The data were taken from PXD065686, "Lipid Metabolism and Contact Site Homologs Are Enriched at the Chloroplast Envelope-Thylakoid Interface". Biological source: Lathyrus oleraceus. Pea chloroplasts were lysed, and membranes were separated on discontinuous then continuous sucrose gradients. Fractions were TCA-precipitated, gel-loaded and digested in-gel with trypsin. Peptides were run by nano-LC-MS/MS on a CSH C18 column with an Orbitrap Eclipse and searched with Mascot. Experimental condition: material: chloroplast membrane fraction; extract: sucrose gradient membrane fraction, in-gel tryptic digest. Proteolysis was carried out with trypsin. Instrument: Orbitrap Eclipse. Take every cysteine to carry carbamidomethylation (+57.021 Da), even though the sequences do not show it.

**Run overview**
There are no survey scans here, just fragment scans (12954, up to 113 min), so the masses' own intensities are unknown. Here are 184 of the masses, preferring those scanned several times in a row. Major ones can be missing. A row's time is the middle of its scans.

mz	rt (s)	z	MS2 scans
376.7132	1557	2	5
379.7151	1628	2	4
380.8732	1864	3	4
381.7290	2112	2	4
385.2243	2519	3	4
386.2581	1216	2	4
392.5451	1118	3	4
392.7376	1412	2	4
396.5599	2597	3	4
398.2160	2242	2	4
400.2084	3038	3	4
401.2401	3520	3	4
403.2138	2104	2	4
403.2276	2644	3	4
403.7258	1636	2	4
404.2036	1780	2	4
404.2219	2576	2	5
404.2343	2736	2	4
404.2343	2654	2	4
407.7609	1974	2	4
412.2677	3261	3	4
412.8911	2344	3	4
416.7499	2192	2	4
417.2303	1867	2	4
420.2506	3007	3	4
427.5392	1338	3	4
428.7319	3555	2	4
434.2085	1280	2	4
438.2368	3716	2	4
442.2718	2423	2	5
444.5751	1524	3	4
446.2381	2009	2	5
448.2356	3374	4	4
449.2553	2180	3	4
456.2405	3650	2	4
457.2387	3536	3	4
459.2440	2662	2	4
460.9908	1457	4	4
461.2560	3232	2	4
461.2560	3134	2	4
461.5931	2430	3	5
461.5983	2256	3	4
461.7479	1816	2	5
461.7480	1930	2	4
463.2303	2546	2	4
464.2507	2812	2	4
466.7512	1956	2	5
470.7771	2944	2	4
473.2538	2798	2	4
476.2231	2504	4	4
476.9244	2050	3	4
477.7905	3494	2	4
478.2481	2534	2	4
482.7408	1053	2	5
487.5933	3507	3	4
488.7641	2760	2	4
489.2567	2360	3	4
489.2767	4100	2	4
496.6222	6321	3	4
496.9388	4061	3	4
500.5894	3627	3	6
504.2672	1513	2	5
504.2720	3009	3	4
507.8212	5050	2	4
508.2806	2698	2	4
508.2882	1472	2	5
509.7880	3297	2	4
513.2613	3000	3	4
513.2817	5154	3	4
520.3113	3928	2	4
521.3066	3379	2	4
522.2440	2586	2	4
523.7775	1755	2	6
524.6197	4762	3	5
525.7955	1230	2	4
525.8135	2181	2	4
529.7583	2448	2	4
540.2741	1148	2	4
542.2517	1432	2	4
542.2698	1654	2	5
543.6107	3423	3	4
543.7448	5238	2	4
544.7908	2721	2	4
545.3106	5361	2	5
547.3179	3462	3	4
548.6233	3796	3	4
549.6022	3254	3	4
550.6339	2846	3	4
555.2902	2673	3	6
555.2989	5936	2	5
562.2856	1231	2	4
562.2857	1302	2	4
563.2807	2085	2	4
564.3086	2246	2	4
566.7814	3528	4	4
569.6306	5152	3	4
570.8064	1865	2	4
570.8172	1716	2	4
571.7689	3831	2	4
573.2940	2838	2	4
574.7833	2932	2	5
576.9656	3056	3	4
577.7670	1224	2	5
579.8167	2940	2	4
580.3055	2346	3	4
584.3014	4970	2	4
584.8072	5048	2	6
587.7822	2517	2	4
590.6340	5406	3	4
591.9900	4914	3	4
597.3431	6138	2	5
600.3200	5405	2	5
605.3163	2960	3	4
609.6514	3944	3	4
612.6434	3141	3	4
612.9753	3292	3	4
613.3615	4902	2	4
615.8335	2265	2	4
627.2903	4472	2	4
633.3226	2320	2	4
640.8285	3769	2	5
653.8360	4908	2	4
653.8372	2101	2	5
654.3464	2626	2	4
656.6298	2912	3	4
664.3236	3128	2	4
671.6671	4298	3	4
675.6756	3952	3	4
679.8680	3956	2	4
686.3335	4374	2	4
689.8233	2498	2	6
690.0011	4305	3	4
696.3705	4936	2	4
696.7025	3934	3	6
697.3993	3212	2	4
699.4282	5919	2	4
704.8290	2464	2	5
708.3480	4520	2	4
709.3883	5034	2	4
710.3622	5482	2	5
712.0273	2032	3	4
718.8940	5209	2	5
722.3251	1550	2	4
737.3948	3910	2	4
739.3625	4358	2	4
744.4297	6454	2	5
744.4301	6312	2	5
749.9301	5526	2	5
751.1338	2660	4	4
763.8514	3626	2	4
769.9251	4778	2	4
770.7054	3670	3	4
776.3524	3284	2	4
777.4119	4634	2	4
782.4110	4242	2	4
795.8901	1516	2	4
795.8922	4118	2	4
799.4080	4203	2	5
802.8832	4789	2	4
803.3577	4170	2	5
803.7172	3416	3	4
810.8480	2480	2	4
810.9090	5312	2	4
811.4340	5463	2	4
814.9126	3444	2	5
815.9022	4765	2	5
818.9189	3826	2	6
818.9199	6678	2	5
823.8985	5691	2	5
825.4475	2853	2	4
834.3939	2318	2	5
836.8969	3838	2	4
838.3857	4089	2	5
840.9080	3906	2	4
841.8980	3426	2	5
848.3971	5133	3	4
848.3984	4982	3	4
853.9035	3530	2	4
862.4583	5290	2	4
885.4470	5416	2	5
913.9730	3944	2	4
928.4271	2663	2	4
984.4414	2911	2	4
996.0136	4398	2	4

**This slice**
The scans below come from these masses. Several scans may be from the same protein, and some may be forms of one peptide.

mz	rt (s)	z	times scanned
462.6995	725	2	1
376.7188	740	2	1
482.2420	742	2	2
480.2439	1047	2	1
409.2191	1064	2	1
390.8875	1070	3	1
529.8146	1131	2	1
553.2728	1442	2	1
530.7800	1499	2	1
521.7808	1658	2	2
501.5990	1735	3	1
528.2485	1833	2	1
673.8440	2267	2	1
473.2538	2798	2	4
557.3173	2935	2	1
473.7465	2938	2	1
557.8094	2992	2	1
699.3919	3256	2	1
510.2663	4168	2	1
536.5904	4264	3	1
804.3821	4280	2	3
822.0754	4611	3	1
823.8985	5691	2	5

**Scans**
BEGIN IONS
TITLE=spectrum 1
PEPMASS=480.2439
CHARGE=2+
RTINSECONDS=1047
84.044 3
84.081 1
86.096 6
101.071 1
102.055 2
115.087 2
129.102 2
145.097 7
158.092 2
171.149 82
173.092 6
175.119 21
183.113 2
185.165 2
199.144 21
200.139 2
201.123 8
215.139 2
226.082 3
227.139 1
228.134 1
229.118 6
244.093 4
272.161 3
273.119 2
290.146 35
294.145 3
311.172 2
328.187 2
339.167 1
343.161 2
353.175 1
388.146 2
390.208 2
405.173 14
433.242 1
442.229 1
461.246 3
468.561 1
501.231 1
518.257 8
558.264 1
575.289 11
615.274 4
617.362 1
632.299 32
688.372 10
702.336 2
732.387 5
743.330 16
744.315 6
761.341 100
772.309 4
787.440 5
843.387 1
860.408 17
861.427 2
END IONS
Proposed peptide: VVENIDDR - firm
Peaks accounted for:
175.119,y1
290.146,y2
405.173,y3
518.257,y4
632.299,y5
761.341,y6
860.408,y7
199.144,b2
328.187,b3
442.229,b4
158.092,y1-NH3
273.119,y2-NH3
388.146,y3-NH3
501.231,y4-NH3
615.274,y5-NH3
743.330,y6-H2O
744.315,y6-NH3
843.387,y7-NH3
171.149,a2
200.139,int NI-CO
226.082,int EN-H2O
228.134,int NI
244.093,int EN
343.161,int VEN
84.044,immonium E-H2O
86.096,immonium L/I
102.055,immonium E
Likely also present: VEDALNATK, charge 2, m/z 480.75; its peaks: b2 229.118, y4 433.242, y6 617.362, y7 732.387, y8 861.427

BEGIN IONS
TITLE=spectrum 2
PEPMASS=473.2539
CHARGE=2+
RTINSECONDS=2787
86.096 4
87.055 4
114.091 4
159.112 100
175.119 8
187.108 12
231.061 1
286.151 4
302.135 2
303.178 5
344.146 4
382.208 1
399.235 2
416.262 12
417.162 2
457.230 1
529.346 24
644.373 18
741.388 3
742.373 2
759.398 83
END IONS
Proposed peptide: SVDDLLQR - firm
Peaks accounted for:
175.119,y1
303.178,y2
416.262,y3
529.346,y4
644.373,y5
759.398,y6
187.108,b2
302.135,b3
417.162,b4
286.151,y2-NH3
399.235,y3-NH3
741.388,y6-H2O
742.373,y6-NH3
159.112,a2
231.061,int DD
344.146,int DDL
457.230,int DDLL
86.096,immonium L/I

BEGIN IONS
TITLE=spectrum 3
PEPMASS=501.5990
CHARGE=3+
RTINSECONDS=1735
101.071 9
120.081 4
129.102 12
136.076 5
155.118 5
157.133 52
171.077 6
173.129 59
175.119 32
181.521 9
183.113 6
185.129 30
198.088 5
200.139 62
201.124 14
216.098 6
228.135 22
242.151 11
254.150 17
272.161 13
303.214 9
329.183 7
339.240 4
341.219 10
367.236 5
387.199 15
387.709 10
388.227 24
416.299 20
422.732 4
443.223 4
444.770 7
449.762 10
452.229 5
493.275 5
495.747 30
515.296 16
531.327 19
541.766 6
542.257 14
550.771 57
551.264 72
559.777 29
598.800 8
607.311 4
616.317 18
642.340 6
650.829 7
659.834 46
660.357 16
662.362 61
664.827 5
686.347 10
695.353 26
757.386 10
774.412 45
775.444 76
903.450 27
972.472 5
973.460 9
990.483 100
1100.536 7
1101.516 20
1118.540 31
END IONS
Proposed peptide: LASLQSENEDLKR - firm
Peaks accounted for:
175.119,y1
303.214,y2
416.299,y3
531.327,y4
774.412,y6
387.709,y6(2+)
903.450,y7
452.229,y7(2+)
990.483,y8
495.747,y8(2+)
1118.540,y9
559.777,y9(2+)
616.317,y10(2+)
659.834,y11(2+)
695.353,y12(2+)
185.129,b2
272.161,b3
972.472,b9
200.139,y3-NH3(2+)
757.386,y6-NH3
443.223,y7-H2O(2+)
973.460,y8-NH3
1100.536,y9-H2O
1101.516,y9-NH3
550.771,y9-H2O(2+)
551.264,y9-NH3(2+)
607.311,y10-H2O(2+)
650.829,y11-H2O(2+)
686.347,y12-H2O(2+)
254.150,b3-H2O
367.236,b4-H2O
157.133,a2
173.129,int SL-CO
183.113,int SL-H2O
198.088,int QS-H2O
201.124,int SL
216.098,int QS
242.151,int LQ
329.183,int SLQ
101.071,immonium Q

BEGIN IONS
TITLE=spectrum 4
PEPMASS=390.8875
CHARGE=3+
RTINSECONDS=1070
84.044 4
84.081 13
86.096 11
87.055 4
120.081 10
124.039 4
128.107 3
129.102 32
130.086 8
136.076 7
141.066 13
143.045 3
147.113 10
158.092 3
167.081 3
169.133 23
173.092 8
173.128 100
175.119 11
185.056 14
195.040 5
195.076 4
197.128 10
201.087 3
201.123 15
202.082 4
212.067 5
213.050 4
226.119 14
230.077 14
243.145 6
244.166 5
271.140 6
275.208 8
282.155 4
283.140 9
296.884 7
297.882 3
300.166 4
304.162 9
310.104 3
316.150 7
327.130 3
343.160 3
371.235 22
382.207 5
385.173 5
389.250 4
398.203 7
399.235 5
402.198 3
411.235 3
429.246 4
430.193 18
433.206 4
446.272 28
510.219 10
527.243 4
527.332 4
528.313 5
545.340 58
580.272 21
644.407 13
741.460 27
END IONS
Proposed peptide: SLDNPVVGNKK - firm
Peaks accounted for:
147.113,y1
275.208,y2
389.250,y3
446.272,y4
545.340,y5
644.407,y6
741.460,y7
371.235,y7(2+)
201.123,b2
316.150,b3
430.193,b4
527.243,b5
129.102,y1-H2O
130.086,y1-NH3
429.246,y4-NH3
528.313,y5-NH3
510.219,b5-NH3
173.128,a2
402.198,a4
169.133,int PV-CO
197.128,int PV
202.082,int DN-CO
230.077,int DN
243.145,int NK
271.140,int VGN
300.166,int GNK
327.130,int DNP
343.160,int LDN
399.235,int VGNK
84.081,immonium K-NH3
86.096,immonium L/I
87.055,immonium N

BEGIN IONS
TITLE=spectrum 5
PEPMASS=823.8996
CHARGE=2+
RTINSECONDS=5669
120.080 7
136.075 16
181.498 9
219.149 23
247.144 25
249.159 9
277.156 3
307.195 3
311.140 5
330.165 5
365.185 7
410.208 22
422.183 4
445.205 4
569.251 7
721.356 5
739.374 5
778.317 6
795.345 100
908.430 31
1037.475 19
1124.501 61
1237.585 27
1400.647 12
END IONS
Proposed peptide: VFYLSELPEFCSR - firm
Peaks accounted for:
422.183,y3
569.251,y4
795.345,y6
908.430,y7
1037.475,y8
1124.501,y9
1237.585,y10
1400.647,y11
247.144,b2
410.208,b3
739.374,b6
778.317,y6-NH3
721.356,b6-H2O
219.149,a2
249.159,int YL-CO
277.156,int YL
311.140,int FY
330.165,int LSE
120.080,immonium F
136.075,immonium Y

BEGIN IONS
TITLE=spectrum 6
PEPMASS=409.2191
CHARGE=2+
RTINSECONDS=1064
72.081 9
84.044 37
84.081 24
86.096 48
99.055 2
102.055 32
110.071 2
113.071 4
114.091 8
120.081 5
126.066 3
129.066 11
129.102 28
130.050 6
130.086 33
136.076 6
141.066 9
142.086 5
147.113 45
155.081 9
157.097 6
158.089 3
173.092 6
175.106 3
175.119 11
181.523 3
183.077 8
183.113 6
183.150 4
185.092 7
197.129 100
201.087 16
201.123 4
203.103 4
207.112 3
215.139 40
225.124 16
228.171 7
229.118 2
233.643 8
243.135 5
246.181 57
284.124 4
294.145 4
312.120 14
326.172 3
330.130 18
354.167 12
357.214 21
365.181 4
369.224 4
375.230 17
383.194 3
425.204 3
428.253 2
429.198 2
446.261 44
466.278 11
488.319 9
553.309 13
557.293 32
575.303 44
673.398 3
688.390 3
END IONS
Proposed peptide: ELEAEVK - firm
Peaks accounted for:
147.113,y1
246.181,y2
446.261,y4
575.303,y5
688.390,y6
243.135,b2
129.102,y1-H2O
130.086,y1-NH3
228.171,y2-H2O
357.214,y3-H2O
428.253,y4-H2O
557.293,y5-H2O
225.124,b2-H2O
354.167,b3-H2O
425.204,b4-H2O
102.055,a1
215.139,a2
173.092,int EA-CO
183.077,int EA-H2O
201.087,int EA
201.123,int EV-CO
229.118,int EV
312.120,int EAE-H2O
330.130,int EAE
429.198,int EAEV
72.081,immonium V
84.044,immonium E-H2O
84.081,immonium K-NH3
86.096,immonium L/I

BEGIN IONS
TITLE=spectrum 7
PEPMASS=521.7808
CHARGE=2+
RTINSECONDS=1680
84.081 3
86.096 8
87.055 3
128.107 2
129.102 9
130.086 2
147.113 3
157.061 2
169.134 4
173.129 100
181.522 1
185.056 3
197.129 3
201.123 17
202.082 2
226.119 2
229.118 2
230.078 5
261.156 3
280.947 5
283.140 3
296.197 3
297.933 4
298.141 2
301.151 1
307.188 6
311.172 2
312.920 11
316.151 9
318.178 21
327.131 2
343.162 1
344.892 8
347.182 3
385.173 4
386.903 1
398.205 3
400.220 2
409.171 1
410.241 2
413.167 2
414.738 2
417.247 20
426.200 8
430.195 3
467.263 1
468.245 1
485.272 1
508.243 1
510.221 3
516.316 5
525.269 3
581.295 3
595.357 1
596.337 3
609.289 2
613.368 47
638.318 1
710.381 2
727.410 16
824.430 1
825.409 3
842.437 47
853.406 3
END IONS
Relative to scan 4, the neutral mass is about 128.09 Da lighter. The peaks in common include that scan's b2, b3, b4 and y1. Shifted by that mass: that scan's y3 to 261.156 (y2 here), y4 to 318.178 (y3 here), y5 to 417.247 (y4 here), y6 to 516.316 (y5 here), y7 to 613.368 (y6 here).
Proposed peptide: SLDNPVVGNK - firm
Peaks accounted for:
147.113,y1
261.156,y2
318.178,y3
417.247,y4
516.316,y5
613.368,y6
307.188,y6(2+)
727.410,y7
842.437,y8
201.123,b2
316.151,b3
430.195,b4
129.102,y1-H2O
130.086,y1-NH3
301.151,y3-NH3
400.220,y4-NH3
596.337,y6-NH3
710.381,y7-NH3
824.430,y8-H2O
825.409,y8-NH3
298.141,b3-H2O
413.167,b4-NH3
510.221,b5-NH3
609.289,b6-NH3
173.129,a2
169.134,int PV-CO
197.129,int PV
202.082,int DN-CO
229.118,int LD
230.078,int DN
296.197,int PVV
311.172,int NPV
327.131,int DNP
343.162,int LDN
410.241,int NPVV
426.200,int DNPV
467.263,int PVVGN
84.081,immonium K-NH3
86.096,immonium L/I
87.055,immonium N

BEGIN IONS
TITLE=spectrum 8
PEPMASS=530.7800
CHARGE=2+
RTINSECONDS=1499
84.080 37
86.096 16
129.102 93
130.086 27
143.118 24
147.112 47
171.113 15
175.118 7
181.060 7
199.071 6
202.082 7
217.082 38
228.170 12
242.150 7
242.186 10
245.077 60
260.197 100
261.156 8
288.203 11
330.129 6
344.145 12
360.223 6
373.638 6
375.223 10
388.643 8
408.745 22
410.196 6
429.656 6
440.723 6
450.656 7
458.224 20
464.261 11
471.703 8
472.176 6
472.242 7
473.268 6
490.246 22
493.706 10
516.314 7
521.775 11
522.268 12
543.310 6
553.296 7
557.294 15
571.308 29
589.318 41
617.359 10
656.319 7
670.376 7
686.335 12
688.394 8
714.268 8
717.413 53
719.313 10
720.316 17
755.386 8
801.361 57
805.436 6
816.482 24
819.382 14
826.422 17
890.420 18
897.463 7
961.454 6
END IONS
Proposed peptide: DEVKVDDLK - firm
Peaks accounted for:
147.112,y1
260.197,y2
375.223,y3
490.246,y4
589.318,y5
717.413,y6
816.482,y7
408.745,y7(2+)
473.268,y8(2+)
245.077,b2
344.145,b3
472.242,b4
571.308,b5
686.335,b6
801.361,b7
129.102,y1-H2O
130.086,y1-NH3
242.186,y2-H2O
464.261,y8-H2O(2+)
553.296,b5-H2O
217.082,a2
543.310,a5
521.775,precursor-H2O(2+)
522.268,precursor-NH3(2+)
228.170,int VK
330.129,int VDD
458.224,int KVDD
84.080,immonium K-NH3
86.096,immonium L/I

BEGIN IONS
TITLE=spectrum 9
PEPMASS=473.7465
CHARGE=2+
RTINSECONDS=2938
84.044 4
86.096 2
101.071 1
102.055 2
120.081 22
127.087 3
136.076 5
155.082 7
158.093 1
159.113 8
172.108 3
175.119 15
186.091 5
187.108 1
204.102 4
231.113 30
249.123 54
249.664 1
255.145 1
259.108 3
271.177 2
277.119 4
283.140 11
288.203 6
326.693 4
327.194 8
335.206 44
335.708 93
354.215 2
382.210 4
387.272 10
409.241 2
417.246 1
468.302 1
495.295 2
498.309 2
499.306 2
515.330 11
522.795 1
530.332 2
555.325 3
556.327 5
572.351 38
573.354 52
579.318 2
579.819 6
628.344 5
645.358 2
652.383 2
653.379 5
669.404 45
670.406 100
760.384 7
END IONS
Compared with scan 2, this peptide measures about 0.99 Da heavier. The peaks in common include that scan's b2 and y1. Shifted by that mass: that scan's y3 to 417.246, y4 to 530.332, y5 to 645.358, y6 to 760.384.
Proposed peptide: SVDDLLQ(deam)R - fair
Peaks accounted for:
175.119,y1
417.246,y3
530.332,y4
645.358,y5
760.384,y6
187.108,b2
158.093,y1-NH3
159.113,a2
86.096,immonium L/I

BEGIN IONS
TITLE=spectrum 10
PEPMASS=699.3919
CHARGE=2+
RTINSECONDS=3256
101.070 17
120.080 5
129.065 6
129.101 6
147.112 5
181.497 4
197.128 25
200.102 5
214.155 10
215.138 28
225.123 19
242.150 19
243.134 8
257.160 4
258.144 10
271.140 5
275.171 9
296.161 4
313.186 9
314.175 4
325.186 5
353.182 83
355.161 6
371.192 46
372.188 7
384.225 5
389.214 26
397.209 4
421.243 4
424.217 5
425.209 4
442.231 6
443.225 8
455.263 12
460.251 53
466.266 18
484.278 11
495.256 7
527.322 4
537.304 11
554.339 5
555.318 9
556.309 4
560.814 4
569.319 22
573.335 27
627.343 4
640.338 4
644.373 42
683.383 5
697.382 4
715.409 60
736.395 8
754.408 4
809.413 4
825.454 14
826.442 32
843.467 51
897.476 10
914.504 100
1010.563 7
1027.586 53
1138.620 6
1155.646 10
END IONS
Proposed peptide: ELQLAQAAIANQK - firm
Peaks accounted for:
147.112,y1
275.171,y2
389.214,y3
460.251,y4
573.335,y5
644.373,y6
715.409,y7
843.467,y8
914.504,y9
1027.586,y10
1155.646,y11
243.134,b2
371.192,b3
484.278,b4
555.318,b5
754.408,b7
825.454,b8
129.101,y1-H2O
257.160,y2-H2O
258.144,y2-NH3
372.188,y3-NH3
443.225,y4-NH3
556.309,y5-NH3
627.343,y6-NH3
314.175,y6-NH3(2+)
826.442,y8-NH3
897.476,y9-NH3
1010.563,y10-NH3
1138.620,y11-NH3
225.123,b2-H2O
353.182,b3-H2O
466.266,b4-H2O
537.304,b5-H2O
736.395,b7-H2O
215.138,a2
527.322,a5
200.102,int AQ
214.155,int LQ-CO
242.150,int LQ
271.140,int AQA
313.186,int QLA
384.225,int LAQA
101.070,immonium Q

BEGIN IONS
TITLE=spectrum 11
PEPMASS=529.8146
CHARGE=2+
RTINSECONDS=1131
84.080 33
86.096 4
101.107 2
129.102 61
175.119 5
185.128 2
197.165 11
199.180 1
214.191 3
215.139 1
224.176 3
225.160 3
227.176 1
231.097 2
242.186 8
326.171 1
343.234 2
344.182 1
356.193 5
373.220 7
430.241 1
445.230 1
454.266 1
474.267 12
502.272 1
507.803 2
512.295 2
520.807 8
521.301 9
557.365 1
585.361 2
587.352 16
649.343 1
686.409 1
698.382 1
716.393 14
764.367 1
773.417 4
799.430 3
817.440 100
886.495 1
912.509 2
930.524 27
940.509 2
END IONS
Proposed peptide: KITELTPTR - firm
Peaks accounted for:
175.119,y1
373.220,y3
474.267,y4
587.352,y5
716.393,y6
817.440,y7
930.524,y8
242.186,b2
343.234,b3
585.361,b5
686.409,b6
356.193,y3-NH3
698.382,y6-H2O
799.430,y7-H2O
912.509,y8-H2O
224.176,b2-H2O
225.160,b2-NH3
454.266,b4-H2O
101.107,a1
214.191,a2
557.365,a5
520.807,precursor-H2O(2+)
521.301,precursor-NH3(2+)
215.139,int IT
231.097,int TE
326.171,int ITE-H2O
344.182,int ITE
445.230,int TELT
84.080,immonium K-NH3
86.096,immonium L/I

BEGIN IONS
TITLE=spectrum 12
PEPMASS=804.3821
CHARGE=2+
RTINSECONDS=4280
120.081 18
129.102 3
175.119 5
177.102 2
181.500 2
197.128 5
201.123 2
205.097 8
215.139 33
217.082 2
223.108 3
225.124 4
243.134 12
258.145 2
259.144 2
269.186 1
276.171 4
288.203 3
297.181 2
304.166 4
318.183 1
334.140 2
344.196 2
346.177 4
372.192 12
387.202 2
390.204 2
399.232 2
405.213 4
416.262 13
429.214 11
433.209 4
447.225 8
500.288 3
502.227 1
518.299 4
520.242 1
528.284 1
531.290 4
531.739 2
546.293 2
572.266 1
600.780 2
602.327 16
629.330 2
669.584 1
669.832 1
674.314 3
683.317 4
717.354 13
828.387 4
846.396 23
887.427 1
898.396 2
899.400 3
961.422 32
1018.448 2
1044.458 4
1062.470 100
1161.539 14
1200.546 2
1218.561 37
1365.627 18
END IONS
Proposed peptide: EIFGVTDEDADQLR - firm
Peaks accounted for:
175.119,y1
288.203,y2
416.262,y3
531.290,y4
602.327,y5
717.354,y6
846.396,y7
961.422,y8
1062.470,y9
531.739,y9(2+)
1161.539,y10
1218.561,y11
1365.627,y12
683.317,y12(2+)
243.134,b2
390.204,b3
447.225,b4
546.293,b5
399.232,y3-NH3
828.387,y7-H2O
1044.458,y9-H2O
572.266,y10-H2O(2+)
1200.546,y11-H2O
600.780,y11-H2O(2+)
674.314,y12-H2O(2+)
225.124,b2-H2O
372.192,b3-H2O
429.214,b4-H2O
528.284,b5-H2O
629.330,b6-H2O
215.139,a2
518.299,a5
177.102,int FG-CO
201.123,int VT
205.097,int FG
217.082,int TD
258.145,int GVT
304.166,int FGV
318.183,int IFG
405.213,int FGVT
120.081,immonium F

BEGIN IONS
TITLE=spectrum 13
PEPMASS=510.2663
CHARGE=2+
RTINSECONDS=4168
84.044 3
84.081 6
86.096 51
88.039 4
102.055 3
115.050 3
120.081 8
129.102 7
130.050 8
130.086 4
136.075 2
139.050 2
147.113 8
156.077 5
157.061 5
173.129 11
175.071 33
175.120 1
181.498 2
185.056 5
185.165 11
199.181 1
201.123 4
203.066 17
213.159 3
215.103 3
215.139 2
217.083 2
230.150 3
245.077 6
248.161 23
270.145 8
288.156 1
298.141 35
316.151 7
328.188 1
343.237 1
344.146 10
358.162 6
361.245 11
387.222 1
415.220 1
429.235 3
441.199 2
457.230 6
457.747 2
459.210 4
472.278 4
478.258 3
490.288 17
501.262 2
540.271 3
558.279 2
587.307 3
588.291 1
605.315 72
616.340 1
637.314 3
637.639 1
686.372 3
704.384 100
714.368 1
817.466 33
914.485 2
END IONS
Proposed peptide: DSLVDELTK - firm
Peaks accounted for:
147.113,y1
248.161,y2
361.245,y3
490.288,y4
605.315,y5
704.384,y6
817.466,y7
203.066,b2
316.151,b3
415.220,b4
129.102,y1-H2O
130.086,y1-NH3
230.150,y2-H2O
343.237,y3-H2O
472.278,y4-H2O
587.307,y5-H2O
588.291,y5-NH3
686.372,y6-H2O
185.056,b2-H2O
298.141,b3-H2O
88.039,a1
175.071,a2
288.156,a3
387.222,a4
501.262,precursor-H2O(2+)
173.129,int SL-CO
185.165,int LV-CO
201.123,int SL
213.159,int LV
215.103,int VD
215.139,int LT
217.083,int DE-CO
245.077,int DE
328.188,int LVD
344.146,int VDE
358.162,int DEL
457.230,int LVDE
459.210,int DELT
84.044,immonium E-H2O
84.081,immonium K-NH3
86.096,immonium L/I
102.055,immonium E

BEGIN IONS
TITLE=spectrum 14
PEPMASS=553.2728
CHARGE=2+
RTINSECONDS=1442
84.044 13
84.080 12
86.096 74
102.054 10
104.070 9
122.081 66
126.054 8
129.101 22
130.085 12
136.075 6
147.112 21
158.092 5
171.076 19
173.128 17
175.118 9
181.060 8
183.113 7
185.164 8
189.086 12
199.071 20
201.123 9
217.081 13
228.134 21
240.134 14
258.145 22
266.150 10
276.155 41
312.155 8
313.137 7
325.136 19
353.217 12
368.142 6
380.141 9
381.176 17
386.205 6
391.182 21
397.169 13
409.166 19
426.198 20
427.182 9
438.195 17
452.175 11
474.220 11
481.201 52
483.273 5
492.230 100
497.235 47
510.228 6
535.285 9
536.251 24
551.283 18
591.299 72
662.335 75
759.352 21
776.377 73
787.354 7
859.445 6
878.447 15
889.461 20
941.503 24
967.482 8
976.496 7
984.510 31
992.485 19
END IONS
Proposed peptide: ESLNAVTDEK - firm
Peaks accounted for:
147.112,y1
276.155,y2
391.182,y3
492.230,y4
591.299,y5
662.335,y6
776.377,y7
889.461,y8
976.496,y9
217.081,b2
129.101,y1-H2O
130.085,y1-NH3
258.145,y2-H2O
474.220,y4-H2O
759.352,y7-NH3
199.071,b2-H2O
312.155,b3-H2O
426.198,b4-H2O
427.182,b4-NH3
497.235,b5-H2O
102.054,a1
189.086,a2
173.128,int SL-CO
183.113,int SL-H2O
201.123,int SL
228.134,int LN
386.205,int SLNA
84.044,immonium E-H2O
84.080,immonium K-NH3
86.096,immonium L/I

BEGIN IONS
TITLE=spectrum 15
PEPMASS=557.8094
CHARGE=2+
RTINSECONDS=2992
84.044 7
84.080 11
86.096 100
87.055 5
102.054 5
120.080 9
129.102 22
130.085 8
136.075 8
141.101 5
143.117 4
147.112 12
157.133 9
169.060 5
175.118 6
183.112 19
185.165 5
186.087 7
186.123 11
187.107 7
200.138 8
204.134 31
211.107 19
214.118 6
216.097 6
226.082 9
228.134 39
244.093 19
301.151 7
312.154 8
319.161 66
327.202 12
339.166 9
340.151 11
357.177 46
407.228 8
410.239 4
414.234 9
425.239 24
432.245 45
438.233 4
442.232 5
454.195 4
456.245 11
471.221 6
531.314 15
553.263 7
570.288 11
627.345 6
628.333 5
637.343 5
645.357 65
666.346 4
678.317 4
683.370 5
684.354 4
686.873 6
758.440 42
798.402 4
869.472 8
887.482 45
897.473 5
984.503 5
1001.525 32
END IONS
Proposed peptide: INEINVLN(deam)GK - firm
Peaks accounted for:
147.112,y1
204.134,y2
319.161,y3
432.245,y4
531.314,y5
645.357,y6
758.440,y7
887.482,y8
1001.525,y9
228.134,b2
357.177,b3
683.370,b6
129.102,y1-H2O
130.085,y1-NH3
186.123,y2-H2O
187.107,y2-NH3
301.151,y3-H2O
414.234,y4-H2O
628.333,y6-NH3
869.472,y8-H2O
984.503,y9-NH3
211.107,b2-NH3
339.166,b3-H2O
340.151,b3-NH3
666.346,b6-NH3
200.138,a2
214.118,int NV
216.097,int NE-CO
226.082,int NE-H2O
244.093,int NE
327.202,int INV
442.232,int NVLN(deam)
456.245,int EINV
471.221,int NEIN
84.044,immonium E-H2O
84.080,immonium K-NH3
86.096,immonium L/I
87.055,immonium N
102.054,immonium E

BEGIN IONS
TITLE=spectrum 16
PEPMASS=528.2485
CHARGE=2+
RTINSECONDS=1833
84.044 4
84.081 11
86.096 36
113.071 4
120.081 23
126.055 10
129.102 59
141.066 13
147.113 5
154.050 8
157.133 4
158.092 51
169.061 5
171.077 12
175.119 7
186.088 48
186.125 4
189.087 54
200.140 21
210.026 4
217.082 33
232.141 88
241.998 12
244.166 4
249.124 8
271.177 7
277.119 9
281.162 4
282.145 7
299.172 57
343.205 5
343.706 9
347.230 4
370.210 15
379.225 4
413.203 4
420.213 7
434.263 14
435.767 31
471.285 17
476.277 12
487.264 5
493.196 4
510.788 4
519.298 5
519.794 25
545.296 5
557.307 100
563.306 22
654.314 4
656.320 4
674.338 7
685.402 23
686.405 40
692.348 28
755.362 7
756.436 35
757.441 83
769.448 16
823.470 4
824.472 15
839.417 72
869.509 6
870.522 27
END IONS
Proposed peptide: SEFEESLSK - firm
Peaks accounted for:
147.113,y1
347.230,y3
434.263,y4
563.306,y5
692.348,y6
839.417,y7
420.213,y7(2+)
217.082,b2
493.196,b4
129.102,y1-H2O
545.296,y5-H2O
674.338,y6-H2O
189.087,a2
84.044,immonium E-H2O
84.081,immonium K-NH3
86.096,immonium L/I
120.081,immonium F

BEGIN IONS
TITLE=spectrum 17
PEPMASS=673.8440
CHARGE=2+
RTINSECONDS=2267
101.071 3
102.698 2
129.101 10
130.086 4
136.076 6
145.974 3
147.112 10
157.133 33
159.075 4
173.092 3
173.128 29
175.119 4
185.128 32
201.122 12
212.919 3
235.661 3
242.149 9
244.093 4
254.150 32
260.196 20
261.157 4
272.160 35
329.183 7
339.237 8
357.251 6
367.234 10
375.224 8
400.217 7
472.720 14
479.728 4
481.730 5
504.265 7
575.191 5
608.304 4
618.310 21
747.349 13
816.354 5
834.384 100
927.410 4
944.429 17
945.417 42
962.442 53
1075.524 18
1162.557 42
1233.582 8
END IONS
Compared with scan 3, this peptide measures about 156.10 Da lighter. Recurring here: scan 3's b2 and b3. Shifted by that mass: scan 3's y2 to 147.112 (y1 here), y3 to 260.196 (y2 here), y4 to 375.224 (y3 here), y6 to 618.310 (y5 here), y7 to 747.349 (y6 here).
Proposed peptide: LASLQSENEDLK - firm
Peaks accounted for:
147.112,y1
260.196,y2
375.224,y3
504.265,y4
618.310,y5
747.349,y6
834.384,y7
962.442,y8
1075.524,y9
1162.557,y10
185.128,b2
272.160,b3
129.101,y1-H2O
130.086,y1-NH3
944.429,y8-H2O
945.417,y8-NH3
472.720,y8-H2O(2+)
254.150,b3-H2O
367.234,b4-H2O
157.133,a2
159.075,int AS
173.128,int SL-CO
201.122,int SL
242.149,int LQ
244.093,int EN
329.183,int SLQ
400.217,int ASLQ
101.071,immonium Q

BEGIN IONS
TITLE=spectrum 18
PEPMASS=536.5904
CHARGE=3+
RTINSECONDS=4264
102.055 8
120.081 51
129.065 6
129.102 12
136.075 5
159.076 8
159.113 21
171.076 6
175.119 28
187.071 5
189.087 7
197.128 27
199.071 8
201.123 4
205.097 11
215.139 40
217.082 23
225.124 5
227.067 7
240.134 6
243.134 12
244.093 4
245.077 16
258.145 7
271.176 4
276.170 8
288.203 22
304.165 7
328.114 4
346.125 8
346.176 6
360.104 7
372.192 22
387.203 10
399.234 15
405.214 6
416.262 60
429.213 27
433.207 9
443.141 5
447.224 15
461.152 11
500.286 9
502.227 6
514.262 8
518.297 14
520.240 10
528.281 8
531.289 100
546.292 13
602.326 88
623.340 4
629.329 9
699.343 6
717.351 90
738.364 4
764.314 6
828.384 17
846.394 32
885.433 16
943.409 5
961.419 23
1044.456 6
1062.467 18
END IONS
Same neutral mass as scan 12, at another charge and at about the same time. The peaks in common include scan 12's y2, y3, y4, y5, y6, y7, y8 and y9.
Proposed peptide: EIFGVTDEDADQLR - firm
Peaks accounted for:
175.119,y1
288.203,y2
416.262,y3
531.289,y4
602.326,y5
717.351,y6
846.394,y7
961.419,y8
1062.467,y9
243.134,b2
447.224,b4
546.292,b5
271.176,y2-NH3
399.234,y3-NH3
514.262,y4-NH3
699.343,y6-H2O
828.384,y7-H2O
943.409,y8-H2O
1044.456,y9-H2O
225.124,b2-H2O
372.192,b3-H2O
429.213,b4-H2O
528.281,b5-H2O
629.329,b6-H2O
102.055,a1
215.139,a2
518.297,a5
159.076,int DA-CO
187.071,int DA
189.087,int TD-CO
199.071,int TD-H2O
201.123,int VT
205.097,int FG
217.082,int TD
227.067,int DE-H2O
240.134,int GVT-H2O
244.093,int DQ
245.077,int DE
258.145,int GVT
304.165,int FGV
328.114,int TDE-H2O
346.125,int TDE
360.104,int DED
405.214,int FGVT
461.152,int TDED
120.081,immonium F

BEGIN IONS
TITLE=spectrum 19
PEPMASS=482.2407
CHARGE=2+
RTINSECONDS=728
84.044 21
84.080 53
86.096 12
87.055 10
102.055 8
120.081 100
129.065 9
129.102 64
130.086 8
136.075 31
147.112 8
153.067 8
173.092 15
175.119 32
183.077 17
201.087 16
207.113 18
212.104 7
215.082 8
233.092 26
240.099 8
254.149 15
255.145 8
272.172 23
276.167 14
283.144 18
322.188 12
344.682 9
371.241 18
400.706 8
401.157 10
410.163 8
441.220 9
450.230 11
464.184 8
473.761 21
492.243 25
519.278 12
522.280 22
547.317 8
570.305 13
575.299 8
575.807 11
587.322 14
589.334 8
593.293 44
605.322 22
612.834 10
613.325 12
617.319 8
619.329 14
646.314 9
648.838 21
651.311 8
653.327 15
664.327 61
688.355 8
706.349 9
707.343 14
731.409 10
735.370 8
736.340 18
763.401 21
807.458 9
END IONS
Proposed peptide: EAVATSETR - firm
Peaks accounted for:
175.119,y1
276.167,y2
492.243,y4
593.293,y5
664.327,y6
763.401,y7
201.087,b2
646.314,y6-H2O
183.077,b2-H2O
102.055,a1
173.092,a2
84.044,immonium E-H2O

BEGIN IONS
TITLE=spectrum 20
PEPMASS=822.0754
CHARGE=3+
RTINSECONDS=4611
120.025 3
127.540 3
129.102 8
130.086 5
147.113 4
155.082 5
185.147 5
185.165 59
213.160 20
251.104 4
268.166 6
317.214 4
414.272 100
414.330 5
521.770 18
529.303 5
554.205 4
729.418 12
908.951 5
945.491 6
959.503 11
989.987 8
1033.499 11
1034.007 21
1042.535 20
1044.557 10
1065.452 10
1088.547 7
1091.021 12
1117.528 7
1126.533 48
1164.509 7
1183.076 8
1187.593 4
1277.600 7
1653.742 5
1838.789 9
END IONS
Proposed peptide: VIADSYLDREDVETESLDPGLK - firm
Peaks accounted for:
147.113,y1
317.214,y3
414.272,y4
529.303,y5
729.418,y7
959.503,y9
1088.547,y10
989.987,y17(2+)
1033.499,y18(2+)
1091.021,y19(2+)
1126.533,y20(2+)
1183.076,y21(2+)
213.160,b2
1277.600,b11
129.102,y1-H2O
130.086,y1-NH3
1117.528,y20-H2O(2+)
185.165,a2
155.082,int PG
251.104,int SY
268.166,int PGL
1034.007,y18(2+) isotope

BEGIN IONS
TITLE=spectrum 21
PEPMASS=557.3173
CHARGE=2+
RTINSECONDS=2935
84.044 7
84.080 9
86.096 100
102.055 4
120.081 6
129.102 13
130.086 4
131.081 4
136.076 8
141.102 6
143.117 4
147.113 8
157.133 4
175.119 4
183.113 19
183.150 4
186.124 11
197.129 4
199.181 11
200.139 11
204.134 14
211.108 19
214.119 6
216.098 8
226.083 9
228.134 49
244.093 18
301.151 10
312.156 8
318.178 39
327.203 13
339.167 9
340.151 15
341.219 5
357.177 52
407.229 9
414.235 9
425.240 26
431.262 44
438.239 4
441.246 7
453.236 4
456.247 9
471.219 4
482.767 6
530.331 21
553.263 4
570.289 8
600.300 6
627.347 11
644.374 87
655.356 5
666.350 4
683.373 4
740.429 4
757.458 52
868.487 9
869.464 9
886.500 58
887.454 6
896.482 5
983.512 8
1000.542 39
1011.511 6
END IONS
Relative to scan 15, the neutral mass is about 0.98 Da lighter. Recurring here: that scan's b2, b3, b6, y1 and y2. Moved by the same mass: scan 15's y3 to 318.178, y4 to 431.262, y5 to 530.331, y6 to 644.374, y7 to 757.458.
Proposed peptide: INEINVLNGK - firm
Peaks accounted for:
147.113,y1
204.134,y2
318.178,y3
431.262,y4
530.331,y5
644.374,y6
757.458,y7
886.500,y8
1000.542,y9
228.134,b2
357.177,b3
683.373,b6
129.102,y1-H2O
130.086,y1-NH3
186.124,y2-H2O
301.151,y3-NH3
414.235,y4-NH3
627.347,y6-NH3
740.429,y7-NH3
868.487,y8-H2O
983.512,y9-NH3
211.108,b2-NH3
339.167,b3-H2O
340.151,b3-NH3
453.236,b4-NH3
666.350,b6-NH3
200.139,a2
214.119,int NV
216.098,int NE-CO
226.083,int NE-H2O
244.093,int NE
327.203,int INV
441.246,int NVLN
456.247,int EINV
471.219,int NEIN
84.044,immonium E-H2O
84.080,immonium K-NH3
86.096,immonium L/I
102.055,immonium E

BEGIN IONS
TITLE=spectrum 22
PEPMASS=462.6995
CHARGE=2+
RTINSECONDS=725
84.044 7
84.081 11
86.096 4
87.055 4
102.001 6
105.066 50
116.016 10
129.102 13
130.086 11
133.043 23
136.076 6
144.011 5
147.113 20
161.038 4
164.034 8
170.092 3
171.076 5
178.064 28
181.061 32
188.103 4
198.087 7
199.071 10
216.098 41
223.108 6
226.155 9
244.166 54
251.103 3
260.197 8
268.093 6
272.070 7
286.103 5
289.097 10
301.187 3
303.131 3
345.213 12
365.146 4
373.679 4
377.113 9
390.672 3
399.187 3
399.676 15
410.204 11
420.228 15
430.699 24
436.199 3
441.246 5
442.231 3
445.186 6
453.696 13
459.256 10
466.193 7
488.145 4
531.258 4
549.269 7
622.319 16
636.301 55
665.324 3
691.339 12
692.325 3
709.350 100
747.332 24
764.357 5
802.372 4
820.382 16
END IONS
Proposed peptide: CQSECLK - firm
Peaks accounted for:
147.113,y1
260.197,y2
420.228,y3
549.269,y4
636.301,y5
764.357,y6
289.097,b2
129.102,y1-H2O
130.086,y1-NH3
531.258,y4-H2O
747.332,y6-NH3
373.679,y6-H2O(2+)
272.070,b2-NH3
488.145,b4-NH3
133.043,a1
453.696,precursor-H2O(2+)
377.113,int SEC
84.044,immonium E-H2O
84.081,immonium K-NH3
86.096,immonium L/I

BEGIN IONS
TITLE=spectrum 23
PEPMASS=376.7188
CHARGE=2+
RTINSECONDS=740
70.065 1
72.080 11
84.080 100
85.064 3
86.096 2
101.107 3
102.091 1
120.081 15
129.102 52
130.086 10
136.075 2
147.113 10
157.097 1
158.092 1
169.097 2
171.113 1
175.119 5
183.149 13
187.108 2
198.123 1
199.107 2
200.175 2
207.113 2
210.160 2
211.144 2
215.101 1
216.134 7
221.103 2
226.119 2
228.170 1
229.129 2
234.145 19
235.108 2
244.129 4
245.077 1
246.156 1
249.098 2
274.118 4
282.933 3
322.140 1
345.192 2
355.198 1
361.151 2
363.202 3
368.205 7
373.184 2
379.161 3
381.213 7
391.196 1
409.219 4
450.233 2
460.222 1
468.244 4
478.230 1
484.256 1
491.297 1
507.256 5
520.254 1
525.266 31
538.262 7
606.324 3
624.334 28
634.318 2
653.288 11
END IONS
Proposed peptide: KVGSFSK - firm
Peaks accounted for:
147.113,y1
234.145,y2
381.213,y3
468.244,y4
525.266,y5
624.334,y6
228.170,b2
606.324,b6
129.102,y1-H2O
130.086,y1-NH3
216.134,y2-H2O
363.202,y3-H2O
450.233,y4-H2O
507.256,y5-H2O
210.160,b2-H2O
211.144,b2-NH3
355.198,b4-NH3
101.107,a1
200.175,a2
368.205,precursor-NH3(2+)
226.119,int VGS-H2O
244.129,int VGS
322.140,int SFS
379.161,int GSFS
391.196,int VGSF
72.080,immonium V
84.080,immonium K-NH3
120.081,immonium F

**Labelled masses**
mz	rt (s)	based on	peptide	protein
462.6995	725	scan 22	CQSECLK	Thionin-like protein (A0A9D4VUF7)
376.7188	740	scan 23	KVGSFSK	Thionin-like protein (A0A9D4VUF7)
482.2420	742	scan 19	EAVATSETR	Uncharacterized protein (A0A9D4VSV0)
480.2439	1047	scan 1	VVENIDDR	Sedoheptulose-1,7-bisphosphatase, chloroplastic (A0A9D4WVP7)
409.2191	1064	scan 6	ELEAEVK	Uncharacterized protein (A0A9D4VSV0)
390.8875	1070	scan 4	SLDNPVVGNKK	Urease accessory protein UreH-like transmembrane domain-containing protein (A0A9D5A014)
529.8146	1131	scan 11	KITELTPTR	Phosphate transporter (A0A9D5AUP7)
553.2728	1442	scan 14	ESLNAVTDEK	Uncharacterized protein (A0A9D4VSV0)
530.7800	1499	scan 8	DEVKVDDLK	Armadillo-like repeats domain-containing protein (A0A9D4W7Y8)
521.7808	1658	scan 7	SLDNPVVGNK	Urease accessory protein UreH-like transmembrane domain-containing protein (A0A9D5A014)
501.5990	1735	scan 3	LASLQSENEDLKR	Uncharacterized protein (A0A9D4VSV0)
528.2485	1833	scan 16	SEFEESLSK	Uncharacterized protein (A0A9D4VSV0)
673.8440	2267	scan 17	LASLQSENEDLK	Uncharacterized protein (A0A9D4VSV0)
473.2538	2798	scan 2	SVDDLLQR	Armadillo-like repeats domain-containing protein (A0A9D4W7Y8)
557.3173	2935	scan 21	INEINVLNGK	Uncharacterized protein (A0A9D4VSV0)
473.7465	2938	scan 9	SVDDLLQ(deam)R (uncertain)	Armadillo-like repeats domain-containing protein (A0A9D4W7Y8), if the peptide is right
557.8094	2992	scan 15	INEINVLN(deam)GK	Uncharacterized protein (A0A9D4VSV0)
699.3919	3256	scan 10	ELQLAQAAIANQK	Uncharacterized protein (A0A9D4VSV0)
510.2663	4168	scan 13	DSLVDELTK	Uncharacterized protein (A0A9D4VSV0)
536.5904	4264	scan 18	EIFGVTDEDADQLR	Armadillo-like repeats domain-containing protein (A0A9D4W7Y8)
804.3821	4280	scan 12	EIFGVTDEDADQLR	Armadillo-like repeats domain-containing protein (A0A9D4W7Y8)
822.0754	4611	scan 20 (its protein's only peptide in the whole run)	VIADSYLDREDVETESLDPGLK	DUF7880 domain-containing protein (A0A9D4WKL1) (rests on one peptide)
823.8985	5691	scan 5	VFYLSELPEFCSR	Armadillo-like repeats domain-containing protein (A0A9D4W7Y8)

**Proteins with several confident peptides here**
- Scans 2, 5, 8, 12 and 18: 4 peptides of Armadillo-like repeats domain-containing protein (KIW84_063209, A0A9D4W7Y8). These scans cover residues 158-165, 168-176, 268-280 and 288-301 of its 330 residues. Scan 9 may belong here too.
- Scans 3, 6, 10, 13, 14, 15, 16, 17, 19 and 21: 9 peptides of Uncharacterized protein (KIW84_074098, A0A9D4VSV0). These scans cover residues 92-98, 307-315, 700-709, 844-865, 988-996, 1201-1210 and 1217-1229 of its 1360 residues.
- Scans 4 and 7: 2 peptides of Urease accessory protein UreH-like transmembrane domain-containing protein (KIW84_074132, A0A9D5A014). These scans cover residues 264-274 of its 375 residues.
- Scans 22 and 23: 2 peptides of Thionin-like protein (KIW84_075611, A0A9D4VUF7). These scans cover residues 62-68 and 113-119 of its 125 residues.